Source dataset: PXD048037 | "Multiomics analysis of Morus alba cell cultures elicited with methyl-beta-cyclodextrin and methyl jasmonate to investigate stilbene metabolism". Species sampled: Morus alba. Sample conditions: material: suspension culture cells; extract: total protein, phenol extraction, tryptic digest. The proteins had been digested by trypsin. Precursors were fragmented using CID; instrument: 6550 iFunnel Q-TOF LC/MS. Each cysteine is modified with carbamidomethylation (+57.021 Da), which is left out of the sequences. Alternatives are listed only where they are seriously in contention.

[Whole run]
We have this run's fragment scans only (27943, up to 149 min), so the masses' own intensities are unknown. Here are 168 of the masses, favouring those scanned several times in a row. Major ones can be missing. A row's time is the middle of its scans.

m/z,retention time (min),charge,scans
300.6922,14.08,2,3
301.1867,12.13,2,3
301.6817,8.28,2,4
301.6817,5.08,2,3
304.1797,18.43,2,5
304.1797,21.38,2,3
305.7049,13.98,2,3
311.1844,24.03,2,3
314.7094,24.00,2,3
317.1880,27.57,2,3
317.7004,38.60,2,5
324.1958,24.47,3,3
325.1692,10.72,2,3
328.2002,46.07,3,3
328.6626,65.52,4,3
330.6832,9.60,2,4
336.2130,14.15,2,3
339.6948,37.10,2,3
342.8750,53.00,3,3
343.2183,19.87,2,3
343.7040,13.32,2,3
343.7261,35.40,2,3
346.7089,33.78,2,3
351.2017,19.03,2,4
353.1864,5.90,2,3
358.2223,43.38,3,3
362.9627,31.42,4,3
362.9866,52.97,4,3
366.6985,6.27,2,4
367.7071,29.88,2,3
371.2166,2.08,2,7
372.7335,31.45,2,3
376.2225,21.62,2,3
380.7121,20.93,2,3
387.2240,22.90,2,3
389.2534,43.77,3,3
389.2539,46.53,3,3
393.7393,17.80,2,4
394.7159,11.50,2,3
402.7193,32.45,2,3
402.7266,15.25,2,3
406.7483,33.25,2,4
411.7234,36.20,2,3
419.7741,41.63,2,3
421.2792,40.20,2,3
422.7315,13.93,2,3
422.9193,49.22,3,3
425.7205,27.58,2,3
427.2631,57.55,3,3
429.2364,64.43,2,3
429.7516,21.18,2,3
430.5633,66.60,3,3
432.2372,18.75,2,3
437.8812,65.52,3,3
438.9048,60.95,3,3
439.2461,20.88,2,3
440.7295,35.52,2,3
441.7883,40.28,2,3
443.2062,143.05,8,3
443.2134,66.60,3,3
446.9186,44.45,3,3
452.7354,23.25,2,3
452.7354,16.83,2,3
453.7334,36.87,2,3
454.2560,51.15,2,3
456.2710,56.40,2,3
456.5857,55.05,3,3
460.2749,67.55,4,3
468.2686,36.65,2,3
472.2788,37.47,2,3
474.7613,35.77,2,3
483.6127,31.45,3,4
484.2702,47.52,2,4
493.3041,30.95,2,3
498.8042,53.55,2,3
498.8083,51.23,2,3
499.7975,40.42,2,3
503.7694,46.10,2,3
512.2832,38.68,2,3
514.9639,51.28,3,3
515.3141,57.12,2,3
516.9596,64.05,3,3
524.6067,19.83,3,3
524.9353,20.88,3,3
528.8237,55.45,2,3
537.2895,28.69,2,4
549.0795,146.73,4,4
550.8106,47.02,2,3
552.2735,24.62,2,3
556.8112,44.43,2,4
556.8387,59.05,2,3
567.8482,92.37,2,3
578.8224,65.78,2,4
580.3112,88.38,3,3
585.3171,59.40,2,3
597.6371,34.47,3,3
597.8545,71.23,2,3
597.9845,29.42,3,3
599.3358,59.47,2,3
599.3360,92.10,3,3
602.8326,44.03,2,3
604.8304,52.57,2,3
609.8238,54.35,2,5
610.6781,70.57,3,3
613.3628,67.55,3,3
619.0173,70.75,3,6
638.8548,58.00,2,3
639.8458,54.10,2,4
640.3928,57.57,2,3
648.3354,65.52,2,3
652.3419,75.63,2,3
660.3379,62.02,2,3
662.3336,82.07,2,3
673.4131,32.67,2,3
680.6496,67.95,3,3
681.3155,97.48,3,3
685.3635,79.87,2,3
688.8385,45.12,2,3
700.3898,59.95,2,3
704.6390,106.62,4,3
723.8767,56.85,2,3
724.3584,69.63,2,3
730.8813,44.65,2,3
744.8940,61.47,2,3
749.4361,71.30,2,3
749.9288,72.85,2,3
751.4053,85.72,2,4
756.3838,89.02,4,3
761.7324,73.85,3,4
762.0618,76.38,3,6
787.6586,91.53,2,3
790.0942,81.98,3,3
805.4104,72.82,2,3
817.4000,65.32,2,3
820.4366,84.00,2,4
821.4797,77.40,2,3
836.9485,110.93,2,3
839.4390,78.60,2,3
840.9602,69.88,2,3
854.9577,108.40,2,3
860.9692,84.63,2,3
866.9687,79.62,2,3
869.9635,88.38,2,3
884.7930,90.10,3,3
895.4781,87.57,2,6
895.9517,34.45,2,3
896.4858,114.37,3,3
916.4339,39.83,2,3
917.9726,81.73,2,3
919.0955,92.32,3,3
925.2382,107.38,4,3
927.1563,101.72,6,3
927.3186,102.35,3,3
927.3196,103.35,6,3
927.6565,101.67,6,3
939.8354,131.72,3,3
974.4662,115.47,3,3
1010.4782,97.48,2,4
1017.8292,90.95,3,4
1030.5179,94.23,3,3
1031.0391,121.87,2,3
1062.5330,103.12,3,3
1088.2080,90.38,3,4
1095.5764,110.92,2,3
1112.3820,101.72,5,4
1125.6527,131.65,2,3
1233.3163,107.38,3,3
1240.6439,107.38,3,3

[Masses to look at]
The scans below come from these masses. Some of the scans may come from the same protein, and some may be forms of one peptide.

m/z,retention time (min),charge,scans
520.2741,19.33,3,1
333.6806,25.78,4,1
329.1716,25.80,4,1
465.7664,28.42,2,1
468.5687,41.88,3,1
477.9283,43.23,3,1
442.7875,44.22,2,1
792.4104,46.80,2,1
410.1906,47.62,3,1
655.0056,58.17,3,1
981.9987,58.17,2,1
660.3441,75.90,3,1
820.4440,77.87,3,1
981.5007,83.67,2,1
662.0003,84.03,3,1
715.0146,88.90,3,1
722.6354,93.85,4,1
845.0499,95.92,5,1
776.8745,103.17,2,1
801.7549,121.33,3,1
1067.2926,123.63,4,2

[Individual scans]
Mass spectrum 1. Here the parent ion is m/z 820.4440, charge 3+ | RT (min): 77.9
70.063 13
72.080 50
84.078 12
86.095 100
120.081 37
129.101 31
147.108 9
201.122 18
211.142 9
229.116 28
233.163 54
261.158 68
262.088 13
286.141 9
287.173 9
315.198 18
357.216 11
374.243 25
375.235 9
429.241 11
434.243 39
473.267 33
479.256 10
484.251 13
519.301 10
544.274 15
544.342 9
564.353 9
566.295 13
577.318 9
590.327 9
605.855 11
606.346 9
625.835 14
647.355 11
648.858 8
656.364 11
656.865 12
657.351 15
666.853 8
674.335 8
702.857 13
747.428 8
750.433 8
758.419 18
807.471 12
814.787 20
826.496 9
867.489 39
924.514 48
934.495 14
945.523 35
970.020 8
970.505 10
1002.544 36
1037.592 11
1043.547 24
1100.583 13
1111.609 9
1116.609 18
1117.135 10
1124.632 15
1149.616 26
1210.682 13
Peak assignments: imm. P (70.063) | imm. L/I (86.095) | imm. F (120.081) | y1-H2O (129.101) | y2-NH3 (201.122) | int. PI (211.142) | int. LD (229.116) | a2 (233.163) | b2 (261.158) | int. ASK (287.173) | y3 (315.198) | b3 (374.243) | y4 (429.241) | y8²⁺ (434.243) | y10²⁺ (519.301) | y5 (544.274) | y6 (657.351) | b13-H2O²⁺ (702.857) | b7 (807.471) | y8 (867.489) | y9 (924.514) | y18²⁺ (934.495) | y19²⁺ (970.020) | y10 (1037.592) | y20²⁺ (1043.547) | y11 (1124.632)
Leading candidate: LFLFASKPESSQSIGPILDNPAK [0.99]
Source protein: PB1 domain-containing protein (L484_017330, W9RRN1, Morus notabilis)

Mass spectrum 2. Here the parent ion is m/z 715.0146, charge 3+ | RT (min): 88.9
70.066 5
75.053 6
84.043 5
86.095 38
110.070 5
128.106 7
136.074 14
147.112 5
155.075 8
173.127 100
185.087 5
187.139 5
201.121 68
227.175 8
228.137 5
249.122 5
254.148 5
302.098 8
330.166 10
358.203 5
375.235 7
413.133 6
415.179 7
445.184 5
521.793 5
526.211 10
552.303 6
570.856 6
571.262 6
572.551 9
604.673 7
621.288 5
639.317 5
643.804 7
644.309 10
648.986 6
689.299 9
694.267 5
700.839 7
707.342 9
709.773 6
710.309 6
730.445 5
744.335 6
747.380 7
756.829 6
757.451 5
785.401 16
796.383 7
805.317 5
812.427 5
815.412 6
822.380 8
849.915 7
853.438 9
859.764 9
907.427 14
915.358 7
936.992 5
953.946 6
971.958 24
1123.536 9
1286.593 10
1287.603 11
Peak assignments: imm. E-H2O (84.043) | imm. L/I (86.095) | imm. H (110.070) | imm. Y (136.074) | y1 (147.112) | a2 (173.127) | b2 (201.121) | int. LI (227.175) | int. DEG (302.098) | b3 (330.166) | int. DEGL (415.179) | b4 (445.184) | y10²⁺ (643.804) | y10²⁺ isotope (644.309) | y5 (707.342) | b7 (744.335) | y13²⁺ (785.401) | y6 (822.380) | y14²⁺ (849.915) | y15²⁺ (907.427) | y16²⁺ (971.958) | y9 (1123.536) | y10 (1286.593) | y10 isotope (1287.603)
Leading candidate: SLEDEGLIYSTIDEFHFK [0.99]
Source protein: Replication factor A protein 2 (L484_004426, W9RJ75, Morus notabilis)

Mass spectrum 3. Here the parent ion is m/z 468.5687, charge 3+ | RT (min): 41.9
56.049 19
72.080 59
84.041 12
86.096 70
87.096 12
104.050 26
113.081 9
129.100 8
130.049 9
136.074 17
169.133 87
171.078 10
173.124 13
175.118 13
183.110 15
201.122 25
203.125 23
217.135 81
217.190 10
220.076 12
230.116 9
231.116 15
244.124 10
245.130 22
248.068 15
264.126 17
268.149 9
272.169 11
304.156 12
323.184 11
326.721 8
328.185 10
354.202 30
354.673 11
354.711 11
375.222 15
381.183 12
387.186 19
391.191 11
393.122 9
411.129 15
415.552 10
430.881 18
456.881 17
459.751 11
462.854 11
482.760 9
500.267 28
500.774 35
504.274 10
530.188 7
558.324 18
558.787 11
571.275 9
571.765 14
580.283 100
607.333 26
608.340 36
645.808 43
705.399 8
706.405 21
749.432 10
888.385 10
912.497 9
Peak assignments: imm. L/I (86.096) | imm. M (104.050) | imm. Y (136.074) | y1 (175.118) | a2 (217.135) | b2 (245.130) | y2 (272.169) | y7²⁺ (375.222) | int. CSY-H2O (393.122) | int. CSY (411.129) | y9²⁺ (500.267) | y10-H2O²⁺ (571.275) | y10-NH3²⁺ (571.765) | y10²⁺ (580.283) | y11²⁺ (645.808) | y7 (749.432) | y8 (912.497)
Leading candidate: LMCSYGGHIIPR [0.99]
Source protein: PB1 domain-containing protein (L484_017330, W9RRN1, Morus notabilis)

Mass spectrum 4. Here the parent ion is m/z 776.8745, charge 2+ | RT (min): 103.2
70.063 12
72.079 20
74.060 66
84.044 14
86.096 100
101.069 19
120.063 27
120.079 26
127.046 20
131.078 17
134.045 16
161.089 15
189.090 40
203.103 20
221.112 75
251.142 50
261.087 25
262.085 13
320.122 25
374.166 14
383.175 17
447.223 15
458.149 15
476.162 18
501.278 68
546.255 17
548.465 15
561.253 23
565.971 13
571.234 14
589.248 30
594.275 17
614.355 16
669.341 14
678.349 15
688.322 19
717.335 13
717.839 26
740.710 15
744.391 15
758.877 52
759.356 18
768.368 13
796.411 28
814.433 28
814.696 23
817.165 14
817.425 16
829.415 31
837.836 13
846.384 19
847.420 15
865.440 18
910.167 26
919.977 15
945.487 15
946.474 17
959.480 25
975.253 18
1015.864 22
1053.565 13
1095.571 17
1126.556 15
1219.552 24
Peak assignments: imm. V (72.079) | a1 (74.060) | imm. E-H2O (84.044) | imm. L/I (86.096) | y1 (120.063) | b2 (189.090) | y2-H2O (203.103) | y2 (221.112) | b5-H2O (458.149) | b5 (476.162) | a6 (561.253) | b6-H2O (571.234) | b6 (589.248) | y5 (594.275) | b7 (688.322) | prec-NH3²⁺ (768.368) | b9 (846.384) | y8-H2O (847.420) | y8 (865.440) | y9-H2O (946.474) | b10 (959.480) | b12 (1219.552)
Leading candidate: TSDGDIVSAIMELTT [0.99]
Source protein: Nascent polypeptide-associated complex subunit alpha-like protein 2 (L484_002597, W9RT39, Morus notabilis)

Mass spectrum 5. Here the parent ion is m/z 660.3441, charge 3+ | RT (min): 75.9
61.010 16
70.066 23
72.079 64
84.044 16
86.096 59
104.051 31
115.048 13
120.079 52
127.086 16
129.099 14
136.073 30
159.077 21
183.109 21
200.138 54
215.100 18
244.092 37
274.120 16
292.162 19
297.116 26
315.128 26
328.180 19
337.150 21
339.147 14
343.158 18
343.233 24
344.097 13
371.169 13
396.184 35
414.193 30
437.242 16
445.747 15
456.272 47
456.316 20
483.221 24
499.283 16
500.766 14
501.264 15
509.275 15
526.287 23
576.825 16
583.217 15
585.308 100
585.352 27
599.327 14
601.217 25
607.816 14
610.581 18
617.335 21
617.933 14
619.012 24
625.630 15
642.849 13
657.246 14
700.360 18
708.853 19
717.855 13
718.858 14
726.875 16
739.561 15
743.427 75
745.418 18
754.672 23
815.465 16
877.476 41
Peak assignments: imm. P (70.066) | imm. V (72.079) | imm. E-H2O (84.044) | imm. L/I (86.096) | imm. F (120.079) | imm. Y (136.073) | a2 (159.077) | b3-H2O (297.116) | b3 (315.128) | int. VDQ (343.158) | y3 (343.233) | b4-H2O (396.184) | b4 (414.193) | y8-NH3²⁺ (437.242) | y8²⁺ (445.747) | y4 (456.316) | y9-H2O²⁺ (500.766) | y9-NH3²⁺ (501.264) | b5-H2O (509.275) | y5 (585.352) | y11-H2O²⁺ (607.816) | y13-H2O²⁺ (717.855) | y13²⁺ (726.875) | y7 (743.427)
Leading candidate: EGQVIGYVDQFGTELPVK [0.90]
Source protein: Lipoyl-binding domain-containing protein (L484_012276, W9QJ96, Morus notabilis)

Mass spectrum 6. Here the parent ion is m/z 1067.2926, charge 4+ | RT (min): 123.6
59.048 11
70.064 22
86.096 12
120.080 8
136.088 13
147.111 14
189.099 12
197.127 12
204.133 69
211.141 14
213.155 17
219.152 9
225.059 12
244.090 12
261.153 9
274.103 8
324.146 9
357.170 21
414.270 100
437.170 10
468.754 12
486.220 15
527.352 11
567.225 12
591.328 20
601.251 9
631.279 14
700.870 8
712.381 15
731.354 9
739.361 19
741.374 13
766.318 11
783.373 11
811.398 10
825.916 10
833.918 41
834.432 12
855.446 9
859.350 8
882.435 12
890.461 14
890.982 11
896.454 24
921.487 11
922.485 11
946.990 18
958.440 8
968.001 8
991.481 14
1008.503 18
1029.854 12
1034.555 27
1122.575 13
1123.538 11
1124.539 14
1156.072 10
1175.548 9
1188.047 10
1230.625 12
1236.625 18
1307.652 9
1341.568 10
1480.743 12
Peak assignments: imm. P (70.064) | imm. L/I (86.096) | imm. F (120.080) | y1 (147.111) | int. PV (197.127) | y2 (204.133) | int. LP (211.141) | int. EN (244.090) | int. GES (274.103) | y4 (414.270) | int. LENE (486.220) | y5 (527.352) | b13²⁺ (712.381) | b7 (739.361) | b15²⁺ (833.918) | b16²⁺ (890.461) | y8 (921.487) | y8 isotope (922.485) | b17²⁺ (946.990) | y9-NH3 (991.481) | y9 (1008.503) | b10 (1034.555) | y10 (1123.538) | y10 isotope (1124.539) | b21-H2O²⁺ (1156.072) | y11 (1236.625) | y12 (1307.652)
Leading candidate: AAIRDPDPVVFLENELLYGESFPVSAEALDSSFCLPIGK [0.90]
Source protein: Pyruvate dehydrogenase E1 component subunit beta (L484_017496, W9QLC8, Morus notabilis)

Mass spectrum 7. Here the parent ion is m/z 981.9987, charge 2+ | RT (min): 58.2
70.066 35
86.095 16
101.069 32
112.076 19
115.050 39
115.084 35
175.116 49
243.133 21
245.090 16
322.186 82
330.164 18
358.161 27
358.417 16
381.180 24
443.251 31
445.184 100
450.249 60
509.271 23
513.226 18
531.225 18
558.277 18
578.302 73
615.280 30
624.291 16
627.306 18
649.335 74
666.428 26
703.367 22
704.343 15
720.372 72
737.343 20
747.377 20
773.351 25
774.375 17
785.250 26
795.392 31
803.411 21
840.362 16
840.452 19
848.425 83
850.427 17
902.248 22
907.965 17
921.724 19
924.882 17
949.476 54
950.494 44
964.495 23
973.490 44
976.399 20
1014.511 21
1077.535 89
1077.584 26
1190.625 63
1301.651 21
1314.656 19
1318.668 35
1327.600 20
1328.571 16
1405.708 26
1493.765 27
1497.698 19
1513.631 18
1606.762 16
Peak assignments: imm. L/I (86.095) | imm. Q (101.069) | y1 (175.116) | b2 (243.133) | y2 (322.186) | a3 (330.164) | b3 (358.161) | y3 (450.249) | b5 (558.277) | y4 (578.302) | b6-H2O (627.306) | y5 (649.335) | y12²⁺ (703.367) | y6 (720.372) | y14²⁺ (803.411) | y7 (848.425) | y8 (949.476) | prec-NH3²⁺ (973.490) | b9 (1014.511) | y9 (1077.535) | y10 (1190.625) | y11-NH3 (1301.651) | b12 (1314.656) | y11 (1318.668) | y12 (1405.708)
Leading candidate: IEDLSSQLQTQAAQQFR [0.99]
Source protein: Nascent polypeptide-associated complex subunit alpha-like protein 2 (L484_002597, W9RT39, Morus notabilis)

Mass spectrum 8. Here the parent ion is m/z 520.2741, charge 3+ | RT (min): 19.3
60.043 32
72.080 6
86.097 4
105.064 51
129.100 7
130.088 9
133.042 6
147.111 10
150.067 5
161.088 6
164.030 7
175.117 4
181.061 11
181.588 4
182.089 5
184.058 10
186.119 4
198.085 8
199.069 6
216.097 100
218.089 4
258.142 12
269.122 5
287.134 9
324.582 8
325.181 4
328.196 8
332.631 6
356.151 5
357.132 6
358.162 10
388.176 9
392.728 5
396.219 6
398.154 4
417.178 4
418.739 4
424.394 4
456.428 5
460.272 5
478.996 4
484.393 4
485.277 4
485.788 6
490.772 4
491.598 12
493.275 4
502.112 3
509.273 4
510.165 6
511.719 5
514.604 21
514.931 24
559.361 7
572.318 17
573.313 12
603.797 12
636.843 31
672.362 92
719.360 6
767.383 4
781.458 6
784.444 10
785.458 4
Peak assignments: a1 (60.043) | imm. V (72.080) | imm. L/I (86.097) | y1-H2O (129.100) | y1-NH3 (130.088) | y1 (147.111) | y3-H2O²⁺ (186.119) | b2-H2O (198.085) | b2-NH3 (199.069) | b2 (216.097) | y2-H2O (258.142) | b3-H2O (269.122) | b3 (287.134) | b8²⁺ (388.176) | y7²⁺ (392.728) | int. PQVA (396.219) | y4 (460.272) | y9²⁺ (485.277) | prec-NH3³⁺ (514.604) | y11²⁺ (572.318) | y12²⁺ (636.843) | y13²⁺ (672.362) | y7 (784.444)
Leading candidate: SQAESSGKPQVAIEK [0.90]
Source protein: Elongation factor Ts, mitochondrial (EFTS, W9S906, Morus notabilis)

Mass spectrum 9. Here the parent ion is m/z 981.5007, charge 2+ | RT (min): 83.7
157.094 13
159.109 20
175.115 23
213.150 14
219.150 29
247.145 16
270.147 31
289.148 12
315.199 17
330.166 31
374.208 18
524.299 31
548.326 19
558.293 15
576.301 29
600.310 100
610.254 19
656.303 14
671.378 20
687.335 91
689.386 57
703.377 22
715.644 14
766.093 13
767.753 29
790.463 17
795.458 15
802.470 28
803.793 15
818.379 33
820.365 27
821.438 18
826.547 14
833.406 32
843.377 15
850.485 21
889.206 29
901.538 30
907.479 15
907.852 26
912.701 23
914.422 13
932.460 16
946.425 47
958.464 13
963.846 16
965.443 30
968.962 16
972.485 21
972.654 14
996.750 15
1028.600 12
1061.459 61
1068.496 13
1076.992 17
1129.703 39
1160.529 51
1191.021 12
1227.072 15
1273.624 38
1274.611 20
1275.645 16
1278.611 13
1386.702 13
Peak assignments: a2 (219.150) | b2 (247.145) | int. ISE (330.166) | y3 (374.208) | b5-H2O (558.293) | b5 (576.301) | y5 (600.310) | b6-H2O (671.378) | y6 (687.335) | b6 (689.386) | b7 (802.470) | y7 (818.379) | b8 (901.538) | y8 (946.425) | prec-H2O²⁺ (972.485) | y9 (1061.459) | y10 (1160.529) | y11 (1273.624) | b11 (1275.645) | y12 (1386.702)
Leading candidate: VFISELLVDQMSPEAQR [0.99]
Source protein: 2-oxoadipate dioxygenase/decarboxylase (L484_021088, W9R1L8, Morus notabilis)

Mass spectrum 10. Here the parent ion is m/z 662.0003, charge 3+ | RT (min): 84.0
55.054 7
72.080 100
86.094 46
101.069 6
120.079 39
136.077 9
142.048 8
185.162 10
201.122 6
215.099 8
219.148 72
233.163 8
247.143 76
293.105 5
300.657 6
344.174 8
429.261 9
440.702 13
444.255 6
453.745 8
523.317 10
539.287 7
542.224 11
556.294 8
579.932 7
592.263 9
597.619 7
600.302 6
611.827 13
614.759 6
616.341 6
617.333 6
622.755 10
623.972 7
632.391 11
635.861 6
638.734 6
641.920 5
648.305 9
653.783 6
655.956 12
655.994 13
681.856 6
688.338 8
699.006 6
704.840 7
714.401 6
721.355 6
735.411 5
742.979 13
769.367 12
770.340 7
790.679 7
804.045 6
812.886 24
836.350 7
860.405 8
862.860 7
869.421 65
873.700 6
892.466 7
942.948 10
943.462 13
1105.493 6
Peak assignments: imm. V (72.080) | imm. L/I (86.094) | imm. Q (101.069) | imm. F (120.079) | int. IS (201.122) | a2 (219.148) | b2 (247.143) | y5²⁺ (300.657) | y6²⁺ (344.174) | y9²⁺ (542.224) | y5 (600.302) | y11²⁺ (648.305) | prec-H2O³⁺ (655.994) | y12²⁺ (704.840) | y13²⁺ (769.367) | y14²⁺ (812.886) | y15-H2O²⁺ (860.405) | y15²⁺ (869.421) | y16²⁺ (942.948)
Leading candidate: VFISELLVDQMSPEAQR + a sodium ion in place of a proton (+21.982 Da) (site open) [0.90]
Source protein: 2-oxoadipate dioxygenase/decarboxylase (L484_021088, W9R1L8, Morus notabilis)

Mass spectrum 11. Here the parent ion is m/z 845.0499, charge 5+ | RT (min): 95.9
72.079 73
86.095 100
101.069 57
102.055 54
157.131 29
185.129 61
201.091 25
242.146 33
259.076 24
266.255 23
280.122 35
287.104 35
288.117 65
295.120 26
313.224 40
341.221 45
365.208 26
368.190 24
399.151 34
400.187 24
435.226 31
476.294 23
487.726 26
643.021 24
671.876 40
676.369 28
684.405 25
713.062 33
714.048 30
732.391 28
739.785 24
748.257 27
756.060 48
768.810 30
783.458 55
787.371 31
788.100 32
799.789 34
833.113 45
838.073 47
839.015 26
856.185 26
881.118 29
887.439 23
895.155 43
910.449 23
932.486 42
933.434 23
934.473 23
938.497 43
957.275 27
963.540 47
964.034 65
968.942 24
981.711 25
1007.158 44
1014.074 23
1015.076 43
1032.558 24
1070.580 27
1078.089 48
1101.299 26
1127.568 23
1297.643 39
Peak assignments: imm. V (72.079) | imm. L/I (86.095) | imm. E (102.055) | a2 (157.131) | b2 (185.129) | b3 (242.146) | int. SEA (288.117) | a4 (313.224) | b4 (341.221) | y19³⁺ (676.369) | b8 (783.458) | y25³⁺ (895.155) | y18²⁺ (963.540) | y18²⁺ isotope (964.034) | y19²⁺ (1014.074) | y29³⁺ (1032.558) | y20²⁺ (1078.089) | b13 (1297.643)
Leading candidate: IAGVLSLEVEDGNLQSEALQQTGSQLAMHVVAAKPQFLTK [0.90]
Source protein: Elongation factor Ts, mitochondrial (EFTS, W9S906, Morus notabilis)

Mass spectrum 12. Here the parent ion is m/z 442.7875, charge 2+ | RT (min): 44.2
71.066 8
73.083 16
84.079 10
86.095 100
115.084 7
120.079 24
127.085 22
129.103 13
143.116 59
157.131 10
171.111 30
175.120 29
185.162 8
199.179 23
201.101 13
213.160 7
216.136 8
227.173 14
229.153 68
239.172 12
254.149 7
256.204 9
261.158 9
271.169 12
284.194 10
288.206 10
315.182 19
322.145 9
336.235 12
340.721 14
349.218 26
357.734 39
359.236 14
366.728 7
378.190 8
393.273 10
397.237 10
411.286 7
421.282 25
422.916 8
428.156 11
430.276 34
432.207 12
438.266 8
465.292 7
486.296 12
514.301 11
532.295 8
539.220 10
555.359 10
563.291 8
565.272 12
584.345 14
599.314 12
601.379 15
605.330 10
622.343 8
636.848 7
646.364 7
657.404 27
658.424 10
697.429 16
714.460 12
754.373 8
Peak assignments: imm. L/I (86.095) | a2 (143.116) | b2 (171.111) | y1 (175.120) | int. LL-CO (199.179) | int. LL (227.173) | a3 (256.204) | b3 (284.194) | y2 (288.206) | y6-NH3²⁺ (349.218) | y6²⁺ (357.734) | y3 (359.236) | y4 (430.276) | b4-NH3 (438.266) | y5-NH3 (584.345) | y5 (601.379) | y6-NH3 (697.429) | y6 (714.460)
Leading candidate: GLLK(carb)AAIR [0.90]
Source protein: Pyruvate dehydrogenase E1 component subunit beta (L484_017496, W9QLC8, Morus notabilis)

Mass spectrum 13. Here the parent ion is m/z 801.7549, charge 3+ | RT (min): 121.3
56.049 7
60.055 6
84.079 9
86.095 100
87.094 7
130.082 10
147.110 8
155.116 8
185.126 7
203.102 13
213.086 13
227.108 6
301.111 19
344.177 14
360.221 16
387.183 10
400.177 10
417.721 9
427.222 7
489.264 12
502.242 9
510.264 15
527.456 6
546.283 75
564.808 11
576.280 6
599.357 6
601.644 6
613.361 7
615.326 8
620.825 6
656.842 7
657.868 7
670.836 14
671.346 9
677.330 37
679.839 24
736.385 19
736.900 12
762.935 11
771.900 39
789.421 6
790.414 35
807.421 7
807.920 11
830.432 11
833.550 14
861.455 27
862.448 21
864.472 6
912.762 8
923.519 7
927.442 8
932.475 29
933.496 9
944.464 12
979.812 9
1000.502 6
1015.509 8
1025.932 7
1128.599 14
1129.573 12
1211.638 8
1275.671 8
Peak assignments: imm. L/I (86.095) | y1 (147.110) | int. AI (185.126) | int. TT (203.102) | int. GEN (301.111) | y3 (360.221) | b4 (387.183) | y4 (489.264) | y5 (546.283) | y6 (677.330) | y7 (790.414) | b8 (830.432) | y8 (861.455) | b9-NH3 (927.442) | y9 (932.475) | b9 (944.464) | y19-NH3²⁺ (1000.502) | b10 (1015.509) | b11 (1128.599) | b12-H2O (1211.638) | y12 (1275.671)
Leading candidate: LSGETTIQNAITELAAIMGENVK [0.99]
Source protein: Elongation factor Ts, mitochondrial (EFTS, W9S906, Morus notabilis)

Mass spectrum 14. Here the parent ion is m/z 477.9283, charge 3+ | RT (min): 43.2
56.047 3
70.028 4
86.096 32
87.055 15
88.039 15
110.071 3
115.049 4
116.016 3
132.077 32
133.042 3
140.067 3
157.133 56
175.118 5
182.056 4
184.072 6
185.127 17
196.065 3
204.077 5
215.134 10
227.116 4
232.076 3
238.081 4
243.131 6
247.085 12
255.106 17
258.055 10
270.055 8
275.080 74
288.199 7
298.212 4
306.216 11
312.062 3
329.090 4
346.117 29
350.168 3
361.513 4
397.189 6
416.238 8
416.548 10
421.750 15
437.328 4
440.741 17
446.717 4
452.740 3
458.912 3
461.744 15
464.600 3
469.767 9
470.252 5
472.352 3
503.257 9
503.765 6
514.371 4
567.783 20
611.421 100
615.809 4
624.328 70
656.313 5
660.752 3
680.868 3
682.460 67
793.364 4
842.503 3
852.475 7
Peak assignments: imm. L/I (86.096) | imm. H (110.071) | a2 (157.133) | y1 (175.118) | b2 (185.127) | b3 (298.212) | y7²⁺ (397.189) | y8²⁺ (446.717) | y9²⁺ (503.257) | y10²⁺ (567.783) | y11-NH3²⁺ (615.809) | y11²⁺ (624.328) | y6 (656.313) | y12²⁺ (680.868) | y7 (793.364)
Leading candidate: AILELVHSAEHGR [0.99]
Source protein: 2-oxoadipate dioxygenase/decarboxylase (L484_021088, W9R1L8, Morus notabilis)
Likely interfering peptide: NCAPLILR, 2+, precursor 478.77. Ions: b2 (275.080) | y2 (288.199) | b3 (346.117) | y4 (514.371) | y5 (611.421) | y6 (682.460)

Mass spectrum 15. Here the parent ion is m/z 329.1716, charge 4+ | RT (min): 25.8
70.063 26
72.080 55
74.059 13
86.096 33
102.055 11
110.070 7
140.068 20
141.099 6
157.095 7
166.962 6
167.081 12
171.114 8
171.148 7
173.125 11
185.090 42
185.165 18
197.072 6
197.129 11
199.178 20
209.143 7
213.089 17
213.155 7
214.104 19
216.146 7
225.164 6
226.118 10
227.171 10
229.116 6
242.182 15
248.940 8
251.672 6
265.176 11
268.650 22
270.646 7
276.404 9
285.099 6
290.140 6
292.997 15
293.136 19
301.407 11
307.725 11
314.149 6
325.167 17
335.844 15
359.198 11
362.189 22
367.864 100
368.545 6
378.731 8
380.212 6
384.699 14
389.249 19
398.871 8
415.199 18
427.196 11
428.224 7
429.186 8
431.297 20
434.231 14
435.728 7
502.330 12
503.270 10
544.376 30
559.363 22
Peak assignments: imm. P (70.063) | imm. V (72.080) | imm. T (74.059) | imm. L/I (86.096) | imm. E (102.055) | imm. H (110.070) | a2 (185.090) | b2 (213.089) | y3²⁺ (214.104) | y4²⁺ (270.646) | y10⁴⁺ (301.407) | y9³⁺ (367.864) | y6²⁺ (384.699) | y3 (427.196) | b4-H2O (429.186) | y7²⁺ (434.231) | b8-NH3²⁺ (435.728)
Leading candidate: (pyro)-QTPHVVELDHR [0.80]
Source protein: Glutaredoxin domain-containing protein (L484_005560, W9R668, Morus notabilis), if the peptide is right

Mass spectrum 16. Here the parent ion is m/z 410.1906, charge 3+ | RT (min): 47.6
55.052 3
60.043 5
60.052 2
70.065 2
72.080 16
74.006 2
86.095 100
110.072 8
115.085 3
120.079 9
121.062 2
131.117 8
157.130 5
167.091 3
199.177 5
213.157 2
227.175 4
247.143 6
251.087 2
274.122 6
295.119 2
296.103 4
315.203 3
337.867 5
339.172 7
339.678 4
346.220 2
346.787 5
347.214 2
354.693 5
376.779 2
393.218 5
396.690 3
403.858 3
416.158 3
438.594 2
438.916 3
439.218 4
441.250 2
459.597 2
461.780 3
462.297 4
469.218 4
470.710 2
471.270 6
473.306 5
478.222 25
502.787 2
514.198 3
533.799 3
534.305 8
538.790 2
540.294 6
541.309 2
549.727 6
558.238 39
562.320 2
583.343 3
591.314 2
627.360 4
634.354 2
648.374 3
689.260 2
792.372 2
Peak assignments: imm. L/I (86.095) | imm. H (110.072) | imm. F (120.079) | b2 (274.122) | y5²⁺ (339.172) | y3 (393.218) | y6²⁺ (396.690) | y7-H2O²⁺ (469.218) | y7²⁺ (478.222) | y4 (540.294) | y8-NH3²⁺ (549.727) | y8²⁺ (558.238) | b5 (689.260) | y6 (792.372)
Leading candidate: ICYDHFAFR [0.98]
Source protein: 2-oxoadipate dioxygenase/decarboxylase (L484_021088, W9R1L8, Morus notabilis)

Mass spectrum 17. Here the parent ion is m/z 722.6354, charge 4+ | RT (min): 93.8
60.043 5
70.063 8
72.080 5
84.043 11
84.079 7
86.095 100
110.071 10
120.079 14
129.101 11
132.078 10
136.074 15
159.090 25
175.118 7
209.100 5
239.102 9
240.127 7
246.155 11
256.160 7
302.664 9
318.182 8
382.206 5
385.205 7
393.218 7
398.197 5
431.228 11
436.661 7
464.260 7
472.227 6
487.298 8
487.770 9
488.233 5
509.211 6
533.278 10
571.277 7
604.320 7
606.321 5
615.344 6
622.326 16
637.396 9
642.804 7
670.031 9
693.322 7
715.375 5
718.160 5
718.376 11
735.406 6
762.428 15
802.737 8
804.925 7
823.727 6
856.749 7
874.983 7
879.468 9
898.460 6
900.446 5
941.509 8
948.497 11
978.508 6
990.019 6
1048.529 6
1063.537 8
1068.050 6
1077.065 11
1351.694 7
Peak assignments: imm. S (60.043) | imm. P (70.063) | imm. E-H2O (84.043) | imm. L/I (86.095) | imm. H (110.071) | imm. F (120.079) | imm. Y (136.074) | imm. W (159.090) | y1 (175.118) | b2 (209.100) | y2 (246.155) | b7-H2O²⁺ (302.664) | b4 (393.218) | b10-H2O²⁺ (431.228) | b5 (464.260) | y4 (487.298) | b11-H2O²⁺ (487.770) | b6-H2O (533.278) | y9²⁺ (571.277) | b7-H2O (604.320) | b7 (622.326) | y18³⁺ (718.376) | b8 (735.406) | y6 (762.428) | y13²⁺ (804.925) | b10 (879.468) | y15²⁺ (948.497) | y8 (978.508) | b19-H2O²⁺ (990.019) | y17²⁺ (1048.529) | b20²⁺ (1063.537) | y18-H2O²⁺ (1068.050) | y18²⁺ (1077.065) | y11 (1351.694)
Leading candidate: HAALASALGSLTWEKPLYSEFQQLAR [0.99]
Source protein: 2-oxoadipate dioxygenase/decarboxylase (L484_021088, W9R1L8, Morus notabilis)

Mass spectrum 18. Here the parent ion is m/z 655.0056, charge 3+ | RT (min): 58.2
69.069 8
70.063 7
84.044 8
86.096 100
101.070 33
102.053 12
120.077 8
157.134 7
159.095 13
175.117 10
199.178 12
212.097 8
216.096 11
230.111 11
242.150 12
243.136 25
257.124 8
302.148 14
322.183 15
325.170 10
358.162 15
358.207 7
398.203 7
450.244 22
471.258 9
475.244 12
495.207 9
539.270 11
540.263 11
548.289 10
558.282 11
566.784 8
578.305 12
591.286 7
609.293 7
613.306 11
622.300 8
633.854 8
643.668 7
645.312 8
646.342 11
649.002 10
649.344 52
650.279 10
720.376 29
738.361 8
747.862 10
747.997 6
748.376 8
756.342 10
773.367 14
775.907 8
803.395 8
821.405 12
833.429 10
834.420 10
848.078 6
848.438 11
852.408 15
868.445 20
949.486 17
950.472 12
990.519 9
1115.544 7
Same neutral mass as scan 7, in a different charge state and at about the same time. Recurring here: scan 7's y1, y2, y3, y4, y5, y6, y7 and y8.
Peak assignments: imm. E-H2O (84.044) | imm. L/I (86.096) | imm. Q (101.070) | imm. E (102.053) | y1 (175.117) | int. SQ (216.096) | int. QT (230.111) | int. QL (242.150) | b2 (243.136) | int. QQ (257.124) | y2 (322.183) | y5²⁺ (325.170) | b3 (358.162) | y3 (450.244) | int. QLQT (471.258) | y8²⁺ (475.244) | y9²⁺ (539.270) | b5-H2O (540.263) | b5 (558.282) | y4 (578.305) | b6 (645.312) | prec-H2O³⁺ (649.002) | y5 (649.344) | y6 (720.376) | y13-NH3²⁺ (738.361) | b7-NH3 (756.342) | b7 (773.367) | y7 (848.438) | y15-NH3²⁺ (852.408) | b8-H2O (868.445) | y8 (949.486) | b10 (1115.544)
Leading candidate: IEDLSSQLQTQAAQQFR [0.99]
Source protein: Nascent polypeptide-associated complex subunit alpha-like protein 2 (L484_002597, W9RT39, Morus notabilis)

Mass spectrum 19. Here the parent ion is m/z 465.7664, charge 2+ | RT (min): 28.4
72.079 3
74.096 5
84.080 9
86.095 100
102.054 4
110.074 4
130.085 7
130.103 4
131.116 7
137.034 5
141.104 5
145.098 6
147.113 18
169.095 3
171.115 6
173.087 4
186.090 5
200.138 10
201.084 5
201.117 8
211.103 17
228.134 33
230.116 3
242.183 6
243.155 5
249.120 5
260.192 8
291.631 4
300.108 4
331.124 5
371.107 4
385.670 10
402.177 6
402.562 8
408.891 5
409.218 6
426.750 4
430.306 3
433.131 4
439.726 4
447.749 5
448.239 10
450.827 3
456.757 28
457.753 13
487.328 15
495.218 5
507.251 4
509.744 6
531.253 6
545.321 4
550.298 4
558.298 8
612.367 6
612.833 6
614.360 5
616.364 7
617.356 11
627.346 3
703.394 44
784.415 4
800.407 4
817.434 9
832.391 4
Peak assignments: imm. K-NH3 (84.080) | imm. L/I (86.095) | imm. E (102.054) | y1-NH3 (130.085) | y1 (147.113) | a2 (200.138) | b2-NH3 (211.103) | b2 (228.134) | y2-H2O (242.183) | y2 (260.192) | int. NSE (331.124) | y8²⁺ (409.218) | y4 (430.306) | prec-H2O²⁺ (456.757) | y5 (487.328) | y6 (616.364) | y7 (703.394) | b8 (784.415) | y8-NH3 (800.407) | y8 (817.434)
Leading candidate: LNSEGGILK [0.99]
Source protein: 2-oxoadipate dioxygenase/decarboxylase (L484_021088, W9R1L8, Morus notabilis)

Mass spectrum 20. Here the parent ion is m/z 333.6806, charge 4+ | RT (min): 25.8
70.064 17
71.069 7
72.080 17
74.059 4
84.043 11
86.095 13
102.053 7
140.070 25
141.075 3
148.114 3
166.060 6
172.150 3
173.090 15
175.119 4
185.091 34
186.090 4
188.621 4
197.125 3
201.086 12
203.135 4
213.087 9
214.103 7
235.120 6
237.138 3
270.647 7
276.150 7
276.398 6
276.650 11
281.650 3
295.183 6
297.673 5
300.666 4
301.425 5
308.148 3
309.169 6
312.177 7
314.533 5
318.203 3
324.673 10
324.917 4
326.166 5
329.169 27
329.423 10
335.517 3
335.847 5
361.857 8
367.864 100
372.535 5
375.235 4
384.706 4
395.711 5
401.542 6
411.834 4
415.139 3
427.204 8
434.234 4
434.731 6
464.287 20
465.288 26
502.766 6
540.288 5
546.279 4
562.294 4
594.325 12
Peak assignments: imm. P (70.064) | imm. V (72.080) | imm. T (74.059) | imm. L/I (86.095) | y1 (175.119) | b2-NH3 (213.087) | y3²⁺ (214.103) | int. PH (235.120) | y4²⁺ (270.647) | y9⁴⁺ (276.150) | y9⁴⁺ isotope (276.398) | y2 (312.177) | y5-H2O²⁺ (326.166) | prec-NH3⁴⁺ (329.169) | prec-NH3⁴⁺ isotope (329.423) | y8³⁺ (335.517) | y8³⁺ isotope (335.847) | y9³⁺ (367.864) | y6²⁺ (384.706) | y10³⁺ (401.542) | y3 (427.204) | y7²⁺ (434.234) | y8²⁺ (502.766) | y4 (540.288) | int. PHVVE (562.294)
Leading candidate: QTPHVVELDHR isolated at M+1 [0.90]
Source protein: Glutaredoxin domain-containing protein (L484_005560, W9R668, Morus notabilis)

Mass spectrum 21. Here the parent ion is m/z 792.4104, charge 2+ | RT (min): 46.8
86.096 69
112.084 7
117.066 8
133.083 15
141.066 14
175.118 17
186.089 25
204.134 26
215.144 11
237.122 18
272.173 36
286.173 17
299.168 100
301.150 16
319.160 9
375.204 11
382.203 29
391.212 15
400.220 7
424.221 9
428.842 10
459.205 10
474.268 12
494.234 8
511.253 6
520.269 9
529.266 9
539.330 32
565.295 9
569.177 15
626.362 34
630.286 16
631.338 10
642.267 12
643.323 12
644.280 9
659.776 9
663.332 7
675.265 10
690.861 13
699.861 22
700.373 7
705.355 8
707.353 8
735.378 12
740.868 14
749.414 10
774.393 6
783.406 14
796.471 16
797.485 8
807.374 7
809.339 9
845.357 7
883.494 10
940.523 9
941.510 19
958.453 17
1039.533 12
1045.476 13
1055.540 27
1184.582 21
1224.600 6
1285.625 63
Peak assignments: imm. L/I (86.096) | y1 (175.118) | b2 (186.089) | y2 (272.173) | int. AIT (286.173) | b3 (299.168) | b4-H2O (382.203) | b4 (400.220) | int. ITED (459.205) | b5-H2O (511.253) | b5 (529.266) | y5 (539.330) | y6 (626.362) | y13²⁺ (643.323) | b6 (644.280) | y14-H2O²⁺ (690.861) | y14²⁺ (699.861) | y15²⁺ (735.378) | prec-H2O²⁺ (783.406) | y8 (796.471) | b9 (845.357) | y9 (883.494) | y10 (940.523) | b10 (958.453) | b11 (1045.476) | y11 (1055.540) | y12 (1184.582) | y13 (1285.625)
Leading candidate: NAITEDGSGISGPLPR [0.99]
Source protein: 2-oxoadipate dioxygenase/decarboxylase (L484_021088, W9R1L8, Morus notabilis)

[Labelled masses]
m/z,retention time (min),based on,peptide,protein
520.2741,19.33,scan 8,SQAESSGKPQVAIEK,EFTS
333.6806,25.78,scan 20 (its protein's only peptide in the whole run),QTPHVVELDHR isolated at M+1,Glutaredoxin domain-containing protein (W9R668) (rests on one peptide)
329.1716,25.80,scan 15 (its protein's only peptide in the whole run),(pyro)-QTPHVVELDHR (uncertain),"Glutaredoxin domain-containing protein (W9R668), if the peptide is right (rests on one peptide)"
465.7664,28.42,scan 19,LNSEGGILK,2-oxoadipate dioxygenase/decarboxylase (W9R1L8)
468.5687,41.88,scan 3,LMCSYGGHIIPR,PB1 domain-containing protein (W9RRN1)
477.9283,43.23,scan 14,AILELVHSAEHGR,2-oxoadipate dioxygenase/decarboxylase (W9R1L8)
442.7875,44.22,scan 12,GLLK(carb)AAIR,Pyruvate dehydrogenase E1 component subunit beta (W9QLC8)
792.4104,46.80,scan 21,NAITEDGSGISGPLPR,2-oxoadipate dioxygenase/decarboxylase (W9R1L8)
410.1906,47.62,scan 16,ICYDHFAFR,2-oxoadipate dioxygenase/decarboxylase (W9R1L8)
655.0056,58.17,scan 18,IEDLSSQLQTQAAQQFR,Nascent polypeptide-associated complex subunit alpha-like protein 2 (W9RT39)
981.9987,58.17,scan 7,IEDLSSQLQTQAAQQFR,Nascent polypeptide-associated complex subunit alpha-like protein 2 (W9RT39)
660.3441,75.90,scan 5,EGQVIGYVDQFGTELPVK,Lipoyl-binding domain-containing protein (W9QJ96)
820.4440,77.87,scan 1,LFLFASKPESSQSIGPILDNPAK,PB1 domain-containing protein (W9RRN1)
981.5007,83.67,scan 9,VFISELLVDQMSPEAQR,2-oxoadipate dioxygenase/decarboxylase (W9R1L8)
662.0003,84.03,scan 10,VFISELLVDQMSPEAQR + a sodium ion in place of a proton (+21.982 Da) (site open),2-oxoadipate dioxygenase/decarboxylase (W9R1L8)
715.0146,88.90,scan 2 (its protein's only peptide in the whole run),SLEDEGLIYSTIDEFHFK,Replication factor A protein 2 (W9RJ75) (rests on one peptide)
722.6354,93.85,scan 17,HAALASALGSLTWEKPLYSEFQQLAR,2-oxoadipate dioxygenase/decarboxylase (W9R1L8)
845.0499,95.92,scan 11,IAGVLSLEVEDGNLQSEALQQTGSQLAMHVVAAKPQFLTK,EFTS
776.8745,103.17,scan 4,TSDGDIVSAIMELTT,Nascent polypeptide-associated complex subunit alpha-like protein 2 (W9RT39)
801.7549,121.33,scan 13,LSGETTIQNAITELAAIMGENVK,EFTS
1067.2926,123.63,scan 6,AAIRDPDPVVFLENELLYGESFPVSAEALDSSFCLPIGK,Pyruvate dehydrogenase E1 component subunit beta (W9QLC8)

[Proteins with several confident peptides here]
- Scans 1 and 3: 2 peptides of PB1 domain-containing protein (L484_017330, W9RRN1, Morus notabilis). These scans cover residues 66-77 and 163-185 of its 742 residues.
- Scans 4, 7 and 18: 2 peptides of Nascent polypeptide-associated complex subunit alpha-like protein 2 (L484_002597, W9RT39, Morus notabilis). These scans cover residues 138-154 and 213-227 of its 227 residues.
- Scans 6 and 12: 2 peptides of Pyruvate dehydrogenase E1 component subunit beta (L484_017496, W9QLC8, Morus notabilis). These scans cover residues 191-233 of its 294 residues.
- Scans 8, 11 and 13: 3 peptides of Elongation factor Ts, mitochondrial (EFTS, W9S906, Morus notabilis). These scans cover residues 205-227, 257-296 and 313-327 of its 386 residues.
- Scans 9, 10, 14, 16, 17, 19 and 21: 6 peptides of 2-oxoadipate dioxygenase/decarboxylase (L484_021088, W9R1L8, Morus notabilis). These scans cover residues 54-75, 119-151, 166-191 and 237-245 of its 329 residues.